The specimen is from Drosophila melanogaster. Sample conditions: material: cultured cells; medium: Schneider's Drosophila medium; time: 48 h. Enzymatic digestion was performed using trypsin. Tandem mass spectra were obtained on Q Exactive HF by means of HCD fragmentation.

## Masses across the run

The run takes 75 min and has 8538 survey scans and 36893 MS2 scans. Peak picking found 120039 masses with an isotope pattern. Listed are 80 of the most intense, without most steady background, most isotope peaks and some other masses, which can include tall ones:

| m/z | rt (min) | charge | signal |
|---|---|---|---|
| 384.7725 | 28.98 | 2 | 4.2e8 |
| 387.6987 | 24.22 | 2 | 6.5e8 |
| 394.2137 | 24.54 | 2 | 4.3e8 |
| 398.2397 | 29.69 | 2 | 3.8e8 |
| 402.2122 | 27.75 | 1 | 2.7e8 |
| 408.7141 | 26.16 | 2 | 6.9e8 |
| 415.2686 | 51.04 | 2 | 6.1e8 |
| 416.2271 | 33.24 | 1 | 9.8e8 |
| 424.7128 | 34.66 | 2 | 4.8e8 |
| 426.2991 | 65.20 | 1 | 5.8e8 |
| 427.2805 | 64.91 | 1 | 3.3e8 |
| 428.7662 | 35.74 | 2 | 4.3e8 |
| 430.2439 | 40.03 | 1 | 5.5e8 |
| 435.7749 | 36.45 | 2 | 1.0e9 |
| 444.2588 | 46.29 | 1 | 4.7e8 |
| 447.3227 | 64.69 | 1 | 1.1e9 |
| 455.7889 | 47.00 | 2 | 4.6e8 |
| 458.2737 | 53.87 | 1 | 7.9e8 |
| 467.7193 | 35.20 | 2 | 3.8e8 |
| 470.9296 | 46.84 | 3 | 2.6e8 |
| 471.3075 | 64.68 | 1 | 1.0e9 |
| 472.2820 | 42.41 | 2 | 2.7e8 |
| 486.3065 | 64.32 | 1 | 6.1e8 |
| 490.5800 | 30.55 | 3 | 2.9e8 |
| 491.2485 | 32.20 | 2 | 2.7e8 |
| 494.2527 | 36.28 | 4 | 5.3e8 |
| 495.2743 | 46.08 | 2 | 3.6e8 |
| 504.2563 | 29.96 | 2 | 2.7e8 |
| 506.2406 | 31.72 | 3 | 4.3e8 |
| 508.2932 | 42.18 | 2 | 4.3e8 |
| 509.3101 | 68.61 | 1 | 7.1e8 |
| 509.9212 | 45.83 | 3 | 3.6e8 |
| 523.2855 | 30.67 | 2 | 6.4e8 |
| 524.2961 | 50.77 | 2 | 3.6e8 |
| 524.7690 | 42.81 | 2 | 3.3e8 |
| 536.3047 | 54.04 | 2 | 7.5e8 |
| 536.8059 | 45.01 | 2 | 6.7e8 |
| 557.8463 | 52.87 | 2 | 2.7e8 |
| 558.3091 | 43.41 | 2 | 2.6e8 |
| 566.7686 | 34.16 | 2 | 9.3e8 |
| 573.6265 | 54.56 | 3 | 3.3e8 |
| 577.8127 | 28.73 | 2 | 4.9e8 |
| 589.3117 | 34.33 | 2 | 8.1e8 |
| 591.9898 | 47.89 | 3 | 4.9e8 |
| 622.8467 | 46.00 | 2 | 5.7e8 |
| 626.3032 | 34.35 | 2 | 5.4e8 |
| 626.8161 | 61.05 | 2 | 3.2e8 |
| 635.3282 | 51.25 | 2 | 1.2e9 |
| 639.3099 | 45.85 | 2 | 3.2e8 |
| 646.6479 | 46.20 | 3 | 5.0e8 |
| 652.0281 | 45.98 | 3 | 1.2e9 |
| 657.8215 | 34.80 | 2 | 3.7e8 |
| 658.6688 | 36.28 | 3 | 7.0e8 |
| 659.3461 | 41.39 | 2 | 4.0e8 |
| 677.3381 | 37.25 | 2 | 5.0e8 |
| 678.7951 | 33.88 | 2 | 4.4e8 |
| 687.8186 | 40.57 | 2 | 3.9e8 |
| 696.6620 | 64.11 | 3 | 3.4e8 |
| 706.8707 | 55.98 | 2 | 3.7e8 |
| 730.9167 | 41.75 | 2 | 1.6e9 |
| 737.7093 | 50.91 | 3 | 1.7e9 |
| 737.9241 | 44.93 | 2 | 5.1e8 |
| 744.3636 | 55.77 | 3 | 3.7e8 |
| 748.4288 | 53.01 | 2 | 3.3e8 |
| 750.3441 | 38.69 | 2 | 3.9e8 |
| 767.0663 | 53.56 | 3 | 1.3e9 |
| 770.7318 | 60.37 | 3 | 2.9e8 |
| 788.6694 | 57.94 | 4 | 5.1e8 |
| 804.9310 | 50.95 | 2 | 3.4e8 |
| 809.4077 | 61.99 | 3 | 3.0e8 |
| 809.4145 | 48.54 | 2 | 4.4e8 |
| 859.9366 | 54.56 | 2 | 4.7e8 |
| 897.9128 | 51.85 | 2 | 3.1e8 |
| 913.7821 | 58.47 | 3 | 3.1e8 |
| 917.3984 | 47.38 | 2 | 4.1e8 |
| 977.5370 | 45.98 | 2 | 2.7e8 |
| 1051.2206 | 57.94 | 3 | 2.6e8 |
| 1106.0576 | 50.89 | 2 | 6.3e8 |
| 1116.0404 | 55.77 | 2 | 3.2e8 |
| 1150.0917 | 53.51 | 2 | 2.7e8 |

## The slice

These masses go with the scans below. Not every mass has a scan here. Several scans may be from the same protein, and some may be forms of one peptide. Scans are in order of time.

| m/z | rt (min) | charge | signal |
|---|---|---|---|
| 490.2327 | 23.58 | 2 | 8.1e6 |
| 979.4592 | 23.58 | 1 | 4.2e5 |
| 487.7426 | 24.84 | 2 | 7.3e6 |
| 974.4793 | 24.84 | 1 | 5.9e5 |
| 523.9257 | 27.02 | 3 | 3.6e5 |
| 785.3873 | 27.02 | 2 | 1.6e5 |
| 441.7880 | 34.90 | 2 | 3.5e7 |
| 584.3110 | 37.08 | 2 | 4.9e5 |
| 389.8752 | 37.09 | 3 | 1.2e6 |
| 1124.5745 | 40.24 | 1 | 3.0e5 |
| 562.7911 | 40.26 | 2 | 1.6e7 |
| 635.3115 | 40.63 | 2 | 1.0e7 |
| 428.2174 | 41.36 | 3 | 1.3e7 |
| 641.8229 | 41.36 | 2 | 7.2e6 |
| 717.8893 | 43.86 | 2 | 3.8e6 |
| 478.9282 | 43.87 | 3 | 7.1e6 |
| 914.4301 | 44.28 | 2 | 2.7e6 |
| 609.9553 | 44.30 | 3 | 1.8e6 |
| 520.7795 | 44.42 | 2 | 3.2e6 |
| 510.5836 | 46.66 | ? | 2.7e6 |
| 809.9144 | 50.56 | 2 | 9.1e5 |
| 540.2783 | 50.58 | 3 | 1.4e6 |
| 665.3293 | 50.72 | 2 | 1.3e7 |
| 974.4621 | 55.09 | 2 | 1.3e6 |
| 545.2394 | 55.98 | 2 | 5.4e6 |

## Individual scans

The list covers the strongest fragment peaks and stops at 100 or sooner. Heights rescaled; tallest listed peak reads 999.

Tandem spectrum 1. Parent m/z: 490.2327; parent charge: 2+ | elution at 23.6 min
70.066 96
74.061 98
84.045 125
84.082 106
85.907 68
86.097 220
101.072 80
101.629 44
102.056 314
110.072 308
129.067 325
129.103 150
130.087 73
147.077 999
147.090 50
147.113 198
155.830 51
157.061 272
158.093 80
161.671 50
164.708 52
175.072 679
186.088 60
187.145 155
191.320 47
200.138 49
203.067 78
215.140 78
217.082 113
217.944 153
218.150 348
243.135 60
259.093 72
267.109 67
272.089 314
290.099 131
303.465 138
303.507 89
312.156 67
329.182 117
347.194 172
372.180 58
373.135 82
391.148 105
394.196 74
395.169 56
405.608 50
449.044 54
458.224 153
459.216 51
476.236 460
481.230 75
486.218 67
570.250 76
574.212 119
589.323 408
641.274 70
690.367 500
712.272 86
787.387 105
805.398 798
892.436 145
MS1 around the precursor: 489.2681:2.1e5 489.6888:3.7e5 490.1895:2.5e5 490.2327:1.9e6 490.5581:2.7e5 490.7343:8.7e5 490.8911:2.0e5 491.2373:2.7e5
Top candidate: SSDTIEEAK (0.99)
Peak assignments: 147.113 is y1, 218.150 is y2, 347.194 is y3, 476.236 is y4, 589.323 is y5, 690.367 is y6, 805.398 is y7, 892.436 is y8, 175.072 is b2, 290.099 is b3, 391.148 is b4, 129.103 is y1-H2O, 130.087 is y1-NH3, 200.138 is y2-H2O, 329.182 is y3-H2O, 458.224 is y4-H2O, 459.216 is y4-NH3, 787.387 is y7-H2O, 394.196 is y7-H2O++, 157.061 is b2-H2O, 272.089 is b3-H2O, 373.135 is b4-H2O, 486.218 is b5-H2O, 147.077 is a2, 481.230 is parent-H2O++, 187.145 is internal TI-CO, 203.067 is internal SD, 215.140 is internal TI, 217.082 is internal DT, 243.135 is internal IE, 259.093 is internal EE, 372.180 is internal IEE, 74.061 is imm T, 84.045 is imm E-H2O, 84.082 is imm K-NH3, 86.097 is imm L/I, 102.056 is imm E

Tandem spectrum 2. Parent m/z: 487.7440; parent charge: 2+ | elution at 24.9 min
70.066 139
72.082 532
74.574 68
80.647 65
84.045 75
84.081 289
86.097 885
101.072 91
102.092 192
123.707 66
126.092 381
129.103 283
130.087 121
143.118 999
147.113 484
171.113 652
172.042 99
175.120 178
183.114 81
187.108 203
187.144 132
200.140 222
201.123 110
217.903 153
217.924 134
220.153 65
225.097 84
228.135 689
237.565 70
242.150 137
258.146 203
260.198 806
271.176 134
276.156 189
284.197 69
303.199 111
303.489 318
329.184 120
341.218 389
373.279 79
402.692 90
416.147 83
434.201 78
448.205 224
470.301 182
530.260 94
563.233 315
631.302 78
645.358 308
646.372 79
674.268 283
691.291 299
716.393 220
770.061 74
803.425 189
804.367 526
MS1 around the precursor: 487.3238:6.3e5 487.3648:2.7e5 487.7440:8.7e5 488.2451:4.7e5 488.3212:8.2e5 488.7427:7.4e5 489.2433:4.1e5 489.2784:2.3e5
Top candidate: AVLQDGDEK (0.99)
Peak assignments: 147.113 is y1, 276.156 is y2, 448.205 is y4, 563.233 is y5, 691.291 is y6, 402.692 is y7++, 171.113 is b2, 284.197 is b3, 129.103 is y1-H2O, 130.087 is y1-NH3, 258.146 is y2-H2O, 674.268 is y6-NH3, 143.118 is a2, 242.150 is internal LQ, 341.218 is internal VLQ, 72.082 is imm V, 84.045 is imm E-H2O, 84.081 is imm K-NH3, 86.097 is imm L/I, 101.072 is imm Q

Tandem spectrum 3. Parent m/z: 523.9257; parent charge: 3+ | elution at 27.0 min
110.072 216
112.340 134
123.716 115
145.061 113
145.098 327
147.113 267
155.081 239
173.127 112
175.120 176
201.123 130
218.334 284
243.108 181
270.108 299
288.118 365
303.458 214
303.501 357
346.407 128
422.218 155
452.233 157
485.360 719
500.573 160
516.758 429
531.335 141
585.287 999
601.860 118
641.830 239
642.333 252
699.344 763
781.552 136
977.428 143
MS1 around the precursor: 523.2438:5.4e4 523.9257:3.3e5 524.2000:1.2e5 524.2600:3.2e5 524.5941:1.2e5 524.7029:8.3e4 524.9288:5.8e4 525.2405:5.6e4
Top candidate: ATDLHEEQDRISR (0.99)
Peak assignments: 175.120 is y1, 531.335 is y4, 452.233 is y7++, 516.758 is y8++, 585.287 is y9++, 641.830 is y10++, 699.344 is y11++, 288.118 is b3, 155.081 is b2-H2O, 270.108 is b3-H2O, 145.098 is a2, 173.127 is internal IS-CO, 201.123 is internal IS, 110.072 is imm H, 642.333 is y10++ isotope

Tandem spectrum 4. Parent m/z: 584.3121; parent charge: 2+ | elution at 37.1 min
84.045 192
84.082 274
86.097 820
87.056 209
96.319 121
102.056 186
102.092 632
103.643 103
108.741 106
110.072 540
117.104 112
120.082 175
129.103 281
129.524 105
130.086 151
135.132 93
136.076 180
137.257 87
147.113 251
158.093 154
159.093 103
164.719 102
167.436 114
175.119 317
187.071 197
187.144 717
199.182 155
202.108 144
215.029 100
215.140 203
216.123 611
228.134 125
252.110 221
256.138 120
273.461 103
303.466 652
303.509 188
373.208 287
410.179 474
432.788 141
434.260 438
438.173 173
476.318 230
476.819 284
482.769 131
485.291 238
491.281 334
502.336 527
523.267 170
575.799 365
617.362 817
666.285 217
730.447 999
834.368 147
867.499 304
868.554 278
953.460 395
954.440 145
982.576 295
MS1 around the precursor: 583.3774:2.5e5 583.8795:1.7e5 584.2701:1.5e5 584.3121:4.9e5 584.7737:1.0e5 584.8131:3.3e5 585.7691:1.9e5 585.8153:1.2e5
Top candidate: GENHLDTLLR (0.99)
Peak assignments: 175.119 is y1, 502.336 is y4, 617.362 is y5, 730.447 is y6, 867.499 is y7, 434.260 is y7++, 491.281 is y8++, 187.071 is b2, 438.173 is b4, 666.285 is b6, 158.093 is y1-NH3, 482.769 is y8-NH3++, 410.179 is a4, 575.799 is parent-NH3++, 84.045 is imm E-H2O, 86.097 is imm L/I, 87.056 is imm N, 102.056 is imm E, 110.072 is imm H

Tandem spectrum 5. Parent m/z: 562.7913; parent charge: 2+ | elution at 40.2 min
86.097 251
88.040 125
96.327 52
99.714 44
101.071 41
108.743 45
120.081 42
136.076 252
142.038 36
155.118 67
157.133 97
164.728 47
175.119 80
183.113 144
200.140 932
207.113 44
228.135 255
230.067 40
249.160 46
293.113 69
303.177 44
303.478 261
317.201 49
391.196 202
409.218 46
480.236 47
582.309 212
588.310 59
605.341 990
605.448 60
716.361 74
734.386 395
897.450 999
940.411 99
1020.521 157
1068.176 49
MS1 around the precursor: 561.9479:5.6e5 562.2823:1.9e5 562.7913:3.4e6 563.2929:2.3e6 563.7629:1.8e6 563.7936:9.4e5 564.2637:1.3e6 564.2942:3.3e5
Top candidate: NLYEPVAYR (0.99)
Peak assignments: 175.119 is y1, 409.218 is y3, 605.341 is y5, 303.177 is y5++, 734.386 is y6, 897.450 is y7, 228.135 is b2, 391.196 is b3, 716.361 is b6, 588.310 is y5-NH3, 200.140 is a2, 293.113 is internal YE, 86.097 is imm L/I, 136.076 is imm Y

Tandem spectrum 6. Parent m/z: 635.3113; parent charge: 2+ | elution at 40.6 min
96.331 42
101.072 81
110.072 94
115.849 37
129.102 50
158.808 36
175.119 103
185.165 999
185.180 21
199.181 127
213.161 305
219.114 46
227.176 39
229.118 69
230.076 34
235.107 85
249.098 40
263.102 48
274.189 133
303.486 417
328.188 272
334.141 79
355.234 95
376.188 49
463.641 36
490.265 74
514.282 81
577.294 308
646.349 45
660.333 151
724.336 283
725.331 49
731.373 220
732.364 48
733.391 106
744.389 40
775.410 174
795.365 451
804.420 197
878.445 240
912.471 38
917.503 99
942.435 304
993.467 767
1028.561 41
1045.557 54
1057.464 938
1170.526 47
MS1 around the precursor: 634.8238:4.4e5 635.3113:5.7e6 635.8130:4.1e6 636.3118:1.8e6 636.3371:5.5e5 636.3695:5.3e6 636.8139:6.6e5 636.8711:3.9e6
Top candidate: VIDFAM[+15.9949]SSEVR (0.99)
Peak assignments: 175.119 is y1, 274.189 is y2, 490.265 is y4, 577.294 is y5, 724.336 is y6, 795.365 is y7, 942.435 is y8, 1057.464 is y9, 213.161 is b2, 328.188 is b3, 660.333 is y6-CH4SO, 731.373 is y7-CH4SO, 878.445 is y8-CH4SO, 993.467 is y9-CH4SO, 185.165 is a2, 219.114 is internal FA, 229.118 is internal ID, 235.107 is internal DF-CO, 263.102 is internal DF, 334.141 is internal DFA, 376.188 is internal IDF

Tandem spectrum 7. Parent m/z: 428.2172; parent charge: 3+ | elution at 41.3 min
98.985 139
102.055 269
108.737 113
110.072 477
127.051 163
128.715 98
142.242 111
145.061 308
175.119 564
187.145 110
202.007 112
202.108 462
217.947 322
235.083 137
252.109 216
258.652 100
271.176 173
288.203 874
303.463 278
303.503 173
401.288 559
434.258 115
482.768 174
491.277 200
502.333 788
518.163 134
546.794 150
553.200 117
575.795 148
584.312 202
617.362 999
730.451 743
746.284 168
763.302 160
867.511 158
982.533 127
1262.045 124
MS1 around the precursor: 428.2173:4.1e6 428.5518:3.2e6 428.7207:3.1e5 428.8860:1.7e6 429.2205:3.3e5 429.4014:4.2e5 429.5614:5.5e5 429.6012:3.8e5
Relative to scan 4, the neutral mass is about 115.02 Da heavier. Shared peaks include that scan's y1, y4, y5, y6, y7, y7++ and y8++. Moved by the same mass: scan 4's b4 to 553.200 (b5 here).
Top candidate: DGENHLDTLLR (0.99)
Peak assignments: 175.119 is y1, 288.203 is y2, 401.288 is y3, 502.333 is y4, 617.362 is y5, 730.451 is y6, 867.511 is y7, 434.258 is y7++, 491.277 is y8++, 584.312 is y10++, 553.200 is b5, 271.176 is y2-NH3, 482.768 is y8-NH3++, 546.794 is y9-H2O++, 575.795 is y10-NH3++, 763.302 is b7-H2O, 145.061 is a2, 252.109 is internal NH, 102.055 is imm E, 110.072 is imm H

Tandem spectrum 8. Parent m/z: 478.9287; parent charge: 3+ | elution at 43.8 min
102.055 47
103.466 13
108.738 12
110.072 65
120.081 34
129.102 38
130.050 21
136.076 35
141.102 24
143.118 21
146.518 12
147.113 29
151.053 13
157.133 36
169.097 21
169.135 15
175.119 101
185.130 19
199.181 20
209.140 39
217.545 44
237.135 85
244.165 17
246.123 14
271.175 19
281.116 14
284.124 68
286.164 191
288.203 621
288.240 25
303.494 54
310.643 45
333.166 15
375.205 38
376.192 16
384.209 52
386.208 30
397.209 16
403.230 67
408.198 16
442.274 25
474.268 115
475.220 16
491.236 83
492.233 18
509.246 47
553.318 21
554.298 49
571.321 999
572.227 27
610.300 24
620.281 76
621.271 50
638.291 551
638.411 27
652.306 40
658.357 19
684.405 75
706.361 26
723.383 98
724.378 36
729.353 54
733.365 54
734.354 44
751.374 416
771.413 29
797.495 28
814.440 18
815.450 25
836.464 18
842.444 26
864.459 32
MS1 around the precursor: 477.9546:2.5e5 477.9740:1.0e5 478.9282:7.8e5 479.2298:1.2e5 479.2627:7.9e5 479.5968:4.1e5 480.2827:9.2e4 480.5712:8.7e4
Top candidate: HVNGTELLPADLR (0.99)
Peak assignments: 175.119 is y1, 288.203 is y2, 403.230 is y3, 474.268 is y4, 571.321 is y5, 286.164 is y5++, 684.405 is y6, 797.495 is y7, 237.135 is b2, 408.198 is b4, 509.246 is b5, 638.291 is b6, 751.374 is b7, 376.192 is b7++, 864.459 is b8, 271.175 is y2-NH3, 386.208 is y3-NH3, 554.298 is y5-NH3, 333.166 is b3-H2O, 491.236 is b5-H2O, 246.123 is b5-H2O++, 620.281 is b6-H2O, 310.643 is b6-H2O++, 733.365 is b7-H2O, 734.354 is b7-NH3, 209.140 is a2, 723.383 is a7, 836.464 is a8, 141.102 is internal PA-CO, 169.097 is internal PA, 284.124 is internal PAD, 397.209 is internal LPAD, 102.055 is imm E, 110.072 is imm H

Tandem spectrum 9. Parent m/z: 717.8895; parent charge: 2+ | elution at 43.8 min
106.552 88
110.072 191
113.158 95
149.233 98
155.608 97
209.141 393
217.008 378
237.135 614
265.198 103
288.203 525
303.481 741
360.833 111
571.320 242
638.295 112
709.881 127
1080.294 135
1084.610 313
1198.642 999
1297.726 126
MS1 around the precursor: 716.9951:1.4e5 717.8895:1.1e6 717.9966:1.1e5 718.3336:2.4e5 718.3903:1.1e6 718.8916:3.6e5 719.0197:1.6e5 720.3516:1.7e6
The same neutral mass as scan 8, at another charge and at about the same time. The peaks in common include that scan's b2, b6, y2 and y5.
Top candidate: HVNGTELLPADLR (0.99)
Peak assignments: 288.203 is y2, 571.320 is y5, 1084.610 is y10, 1198.642 is y11, 237.135 is b2, 638.295 is b6, 209.141 is a2, 110.072 is imm H

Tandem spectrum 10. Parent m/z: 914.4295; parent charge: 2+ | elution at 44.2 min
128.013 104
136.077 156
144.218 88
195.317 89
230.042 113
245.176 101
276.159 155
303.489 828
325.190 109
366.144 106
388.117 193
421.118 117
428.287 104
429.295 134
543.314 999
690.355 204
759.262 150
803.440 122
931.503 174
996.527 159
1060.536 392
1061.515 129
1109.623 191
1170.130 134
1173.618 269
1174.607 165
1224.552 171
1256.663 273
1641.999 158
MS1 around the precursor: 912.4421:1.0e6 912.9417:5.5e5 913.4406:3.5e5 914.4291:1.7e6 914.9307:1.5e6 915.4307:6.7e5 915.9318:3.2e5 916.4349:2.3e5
Top candidate: YSQEM[+15.9949]LEQLM[+15.9949]PAVEK (0.99)
Peak assignments: 276.159 is y2, 543.314 is y5, 690.355 is y6, 803.440 is y7, 931.503 is y8, 1060.536 is y9, 1173.618 is y10, 1109.623 is y10-CH4SO, 1256.663 is y11-CH4SO, 136.077 is imm Y

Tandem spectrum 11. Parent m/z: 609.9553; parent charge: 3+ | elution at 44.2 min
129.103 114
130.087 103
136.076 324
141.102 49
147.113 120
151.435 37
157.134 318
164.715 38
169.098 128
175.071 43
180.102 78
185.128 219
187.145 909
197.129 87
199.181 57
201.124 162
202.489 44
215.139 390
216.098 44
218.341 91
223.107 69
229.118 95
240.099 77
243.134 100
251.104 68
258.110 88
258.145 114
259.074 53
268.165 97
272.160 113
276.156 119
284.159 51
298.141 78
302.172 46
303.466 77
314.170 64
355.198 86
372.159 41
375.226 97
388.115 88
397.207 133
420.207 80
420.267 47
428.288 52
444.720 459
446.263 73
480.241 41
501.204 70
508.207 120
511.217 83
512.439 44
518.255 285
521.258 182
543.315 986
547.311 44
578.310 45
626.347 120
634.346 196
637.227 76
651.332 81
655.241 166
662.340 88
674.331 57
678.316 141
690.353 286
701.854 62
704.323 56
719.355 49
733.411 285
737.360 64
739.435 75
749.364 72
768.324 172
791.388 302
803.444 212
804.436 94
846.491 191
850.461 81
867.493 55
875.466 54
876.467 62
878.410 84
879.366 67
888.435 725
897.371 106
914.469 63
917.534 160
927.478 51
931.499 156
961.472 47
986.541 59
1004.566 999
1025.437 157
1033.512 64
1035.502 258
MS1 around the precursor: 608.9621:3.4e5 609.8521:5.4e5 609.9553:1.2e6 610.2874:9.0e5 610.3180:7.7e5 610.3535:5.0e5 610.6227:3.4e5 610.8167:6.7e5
The same neutral mass as scan 10, at another charge and at about the same time. Recurring here: scan 10's y2, y5, y6, y7 and y8.
Top candidate: YSQEM[+15.9949]LEQLM[+15.9949]PAVEK (0.99)
Peak assignments: 147.113 is y1, 276.156 is y2, 375.226 is y3, 446.263 is y4, 543.315 is y5, 272.160 is y5++, 690.353 is y6, 803.444 is y7, 931.499 is y8, 251.104 is b2, 508.207 is b4, 655.241 is b5, 768.324 is b6, 897.371 is b7, 1025.437 is b8, 129.103 is y1-H2O, 130.087 is y1-NH3, 258.145 is y2-H2O, 739.435 is y7-CH4SO, 867.493 is y8-CH4SO, 914.469 is y8-NH3, 578.310 is y10-H2O++, 637.227 is b5-H2O, 704.323 is b6-CH4SO, 879.366 is b7-H2O, 223.107 is a2, 268.165 is internal PAV, 397.207 is internal PAVE, 136.076 is imm Y
Apparently also in the isolation window: TISAIVLTGSEK, 2+, precursor 609.85. Ions: 215.139 is b2, 302.172 is b3, 521.258 is y5, 634.346 is y6, 733.411 is y7, 846.491 is y8, 917.534 is y9, 1004.566 is y10

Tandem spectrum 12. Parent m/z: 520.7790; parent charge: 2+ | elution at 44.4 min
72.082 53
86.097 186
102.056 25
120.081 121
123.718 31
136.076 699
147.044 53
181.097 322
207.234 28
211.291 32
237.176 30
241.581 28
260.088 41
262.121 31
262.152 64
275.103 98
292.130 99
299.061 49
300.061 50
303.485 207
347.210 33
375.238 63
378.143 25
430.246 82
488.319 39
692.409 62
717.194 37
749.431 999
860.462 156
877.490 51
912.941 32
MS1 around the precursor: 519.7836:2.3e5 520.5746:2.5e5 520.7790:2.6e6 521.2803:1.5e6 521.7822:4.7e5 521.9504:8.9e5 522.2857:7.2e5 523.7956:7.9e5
Top candidate: YQGGFLLSR (0.99)
Peak assignments: 262.152 is y2, 375.238 is y3, 488.319 is y4, 692.409 is y6, 749.431 is y7, 877.490 is y8, 292.130 is b2, 860.462 is y8-NH3, 430.246 is y8-H2O++, 275.103 is b2-NH3, 262.121 is internal GGF, 86.097 is imm L/I, 120.081 is imm F, 136.076 is imm Y

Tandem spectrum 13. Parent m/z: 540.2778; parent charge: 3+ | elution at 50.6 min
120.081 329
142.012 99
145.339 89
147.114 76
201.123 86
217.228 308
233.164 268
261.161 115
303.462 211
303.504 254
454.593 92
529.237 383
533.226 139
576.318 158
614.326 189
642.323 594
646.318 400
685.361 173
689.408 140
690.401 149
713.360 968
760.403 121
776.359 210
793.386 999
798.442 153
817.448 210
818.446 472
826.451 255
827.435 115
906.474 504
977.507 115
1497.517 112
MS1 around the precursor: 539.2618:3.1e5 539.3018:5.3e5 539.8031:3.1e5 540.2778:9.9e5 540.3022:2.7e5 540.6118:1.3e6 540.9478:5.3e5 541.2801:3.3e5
Top candidate: DREQLAIFLRDDQ (0.99)
Peak assignments: 646.318 is y5, 793.386 is y6, 906.474 is y7, 977.507 is y8, 529.237 is b4, 642.323 is b5, 713.360 is b6, 826.451 is b7, 776.359 is y6-NH3, 614.326 is a5, 685.361 is a6, 233.164 is internal IF-CO, 261.161 is internal IF, 120.081 is imm F

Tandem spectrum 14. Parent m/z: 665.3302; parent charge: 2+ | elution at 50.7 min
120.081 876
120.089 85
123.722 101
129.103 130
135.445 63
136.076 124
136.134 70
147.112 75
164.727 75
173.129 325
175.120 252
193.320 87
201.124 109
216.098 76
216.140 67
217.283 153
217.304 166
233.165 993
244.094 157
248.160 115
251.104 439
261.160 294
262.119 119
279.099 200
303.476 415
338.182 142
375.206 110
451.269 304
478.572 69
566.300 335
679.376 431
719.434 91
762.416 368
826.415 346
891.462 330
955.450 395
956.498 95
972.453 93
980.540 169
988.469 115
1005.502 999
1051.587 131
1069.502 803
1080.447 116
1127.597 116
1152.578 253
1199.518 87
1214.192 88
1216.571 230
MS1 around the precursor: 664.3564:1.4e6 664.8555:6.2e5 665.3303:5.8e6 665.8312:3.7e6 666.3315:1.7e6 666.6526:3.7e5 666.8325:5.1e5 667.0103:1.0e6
Top candidate: IFNEM[+15.9949]LDLYR (0.99)
Peak assignments: 175.120 is y1, 338.182 is y2, 451.269 is y3, 566.300 is y4, 679.376 is y5, 826.415 is y6, 955.450 is y7, 1069.502 is y8, 1216.571 is y9, 261.160 is b2, 375.206 is b3, 762.416 is y6-CH4SO, 891.462 is y7-CH4SO, 1005.502 is y8-CH4SO, 1152.578 is y9-CH4SO, 233.165 is a2, 216.098 is internal NE-CO, 244.094 is internal NE, 262.119 is internal FN, 120.081 is imm F, 136.076 is imm Y

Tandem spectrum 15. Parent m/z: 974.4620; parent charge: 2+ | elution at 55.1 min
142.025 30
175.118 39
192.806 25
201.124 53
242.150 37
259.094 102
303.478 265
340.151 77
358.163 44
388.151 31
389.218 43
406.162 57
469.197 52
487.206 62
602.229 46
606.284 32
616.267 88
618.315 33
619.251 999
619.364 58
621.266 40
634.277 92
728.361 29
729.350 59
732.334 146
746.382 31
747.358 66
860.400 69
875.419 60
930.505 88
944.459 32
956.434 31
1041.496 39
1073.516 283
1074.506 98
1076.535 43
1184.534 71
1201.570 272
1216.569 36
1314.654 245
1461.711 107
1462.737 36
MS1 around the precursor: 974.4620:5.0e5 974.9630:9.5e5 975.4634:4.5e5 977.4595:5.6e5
Top candidate: EVEEFLQVNQIPGC[+58.0055]ER (0.90)
Peak assignments: 175.118 is y1, 619.251 is y5, 732.334 is y6, 860.400 is y7, 1073.516 is y9, 1201.570 is y10, 1314.654 is y11, 1461.711 is y12, 358.163 is b3, 487.206 is b4, 634.277 is b5, 747.358 is b6, 875.419 is b7, 1216.569 is b10, 602.229 is y5-NH3, 956.434 is y8-H2O, 1184.534 is y10-NH3, 340.151 is b3-H2O, 469.197 is b4-H2O, 616.267 is b5-H2O, 729.350 is b6-H2O, 201.124 is a2, 606.284 is a5, 242.150 is internal LQ, 259.094 is internal EE, 388.151 is internal EEF-H2O, 389.218 is internal FLQ, 406.162 is internal EEF

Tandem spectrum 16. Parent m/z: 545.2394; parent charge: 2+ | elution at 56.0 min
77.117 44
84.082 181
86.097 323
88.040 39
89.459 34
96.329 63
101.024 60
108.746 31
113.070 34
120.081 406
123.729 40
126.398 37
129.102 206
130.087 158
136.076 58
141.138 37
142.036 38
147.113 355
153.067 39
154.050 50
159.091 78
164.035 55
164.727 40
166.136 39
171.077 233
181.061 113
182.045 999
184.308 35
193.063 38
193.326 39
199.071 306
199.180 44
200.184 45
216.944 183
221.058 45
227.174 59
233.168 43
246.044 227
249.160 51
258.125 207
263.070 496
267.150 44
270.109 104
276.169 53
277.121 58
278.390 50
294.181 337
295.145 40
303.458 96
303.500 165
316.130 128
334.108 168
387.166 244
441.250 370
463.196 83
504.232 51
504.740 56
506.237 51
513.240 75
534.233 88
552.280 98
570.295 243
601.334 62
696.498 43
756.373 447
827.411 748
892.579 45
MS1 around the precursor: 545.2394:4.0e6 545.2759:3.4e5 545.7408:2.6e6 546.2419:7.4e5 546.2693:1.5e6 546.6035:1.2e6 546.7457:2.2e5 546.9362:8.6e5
Top candidate: DM[+15.9949]AWEFFK (0.99)
Peak assignments: 147.113 is y1, 294.181 is y2, 441.250 is y3, 570.295 is y4, 756.373 is y5, 827.411 is y6, 263.070 is b2, 334.108 is b3, 129.102 is y1-H2O, 130.087 is y1-NH3, 276.169 is y2-H2O, 552.280 is y4-H2O, 199.071 is b2-CH4SO, 270.109 is b3-CH4SO, 88.040 is a1, 513.240 is parent-CH4SO++, 258.125 is internal AW, 267.150 is internal FF-CO, 277.121 is internal EF, 295.145 is internal FF, 316.130 is internal WE, 387.166 is internal AWE, 463.196 is internal WEF, 534.233 is internal AWEF, 84.082 is imm K-NH3, 120.081 is imm F, 159.091 is imm W

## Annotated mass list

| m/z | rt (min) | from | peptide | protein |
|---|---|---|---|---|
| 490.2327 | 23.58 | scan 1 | SSDTIEEAK | Psa |
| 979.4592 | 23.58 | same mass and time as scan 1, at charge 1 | SSDTIEEAK | Psa |
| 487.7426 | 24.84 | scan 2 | AVLQDGDEK | Psa |
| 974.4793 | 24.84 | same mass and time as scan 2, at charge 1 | AVLQDGDEK | Psa |
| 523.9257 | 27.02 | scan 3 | ATDLHEEQDRISR | Psa |
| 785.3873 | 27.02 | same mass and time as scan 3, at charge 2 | ATDLHEEQDRISR | Psa |
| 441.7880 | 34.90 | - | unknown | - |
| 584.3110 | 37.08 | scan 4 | GENHLDTLLR | Psa |
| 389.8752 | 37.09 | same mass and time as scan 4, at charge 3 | GENHLDTLLR | Psa |
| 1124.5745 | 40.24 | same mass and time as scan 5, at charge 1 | NLYEPVAYR | Psa |
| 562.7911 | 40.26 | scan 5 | NLYEPVAYR | Psa |
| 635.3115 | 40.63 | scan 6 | VIDFAM[+15.9949]SSEVR | Psa |
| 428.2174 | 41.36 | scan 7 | DGENHLDTLLR | Psa |
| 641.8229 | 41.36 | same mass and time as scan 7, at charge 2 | DGENHLDTLLR | Psa |
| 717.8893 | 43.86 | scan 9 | HVNGTELLPADLR | Psa |
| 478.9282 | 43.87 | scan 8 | HVNGTELLPADLR | Psa |
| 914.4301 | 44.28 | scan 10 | YSQEM[+15.9949]LEQLM[+15.9949]PAVEK | Psa |
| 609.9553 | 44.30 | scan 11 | YSQEM[+15.9949]LEQLM[+15.9949]PAVEK | Psa |
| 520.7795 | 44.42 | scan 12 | YQGGFLLSR | Psa |
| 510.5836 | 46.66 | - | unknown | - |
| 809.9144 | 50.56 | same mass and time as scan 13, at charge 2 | DREQLAIFLRDDQ | Psa |
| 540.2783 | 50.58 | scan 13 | DREQLAIFLRDDQ | Psa |
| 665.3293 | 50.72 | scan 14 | IFNEM[+15.9949]LDLYR | Psa |
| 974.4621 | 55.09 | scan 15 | EVEEFLQVNQIPGC[+58.0055]ER | Psa |
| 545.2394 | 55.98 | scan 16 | DM[+15.9949]AWEFFK | Psa |

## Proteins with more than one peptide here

- Scans 1, 2, 3, 4, 5, 6, 7, 8, 9, 10, 11, 12, 13, 14, 15 and 16: 14 peptides of Puromycin-sensitive aminopeptidase (Psa, Q8IRH1). These scans cover residues 756-770, 844-852, 859-869, 881-889, 895-907, 913-944, 958-968, 987-994, 1004-1012, 1029-1044 and 1063-1075 of its 1075 residues.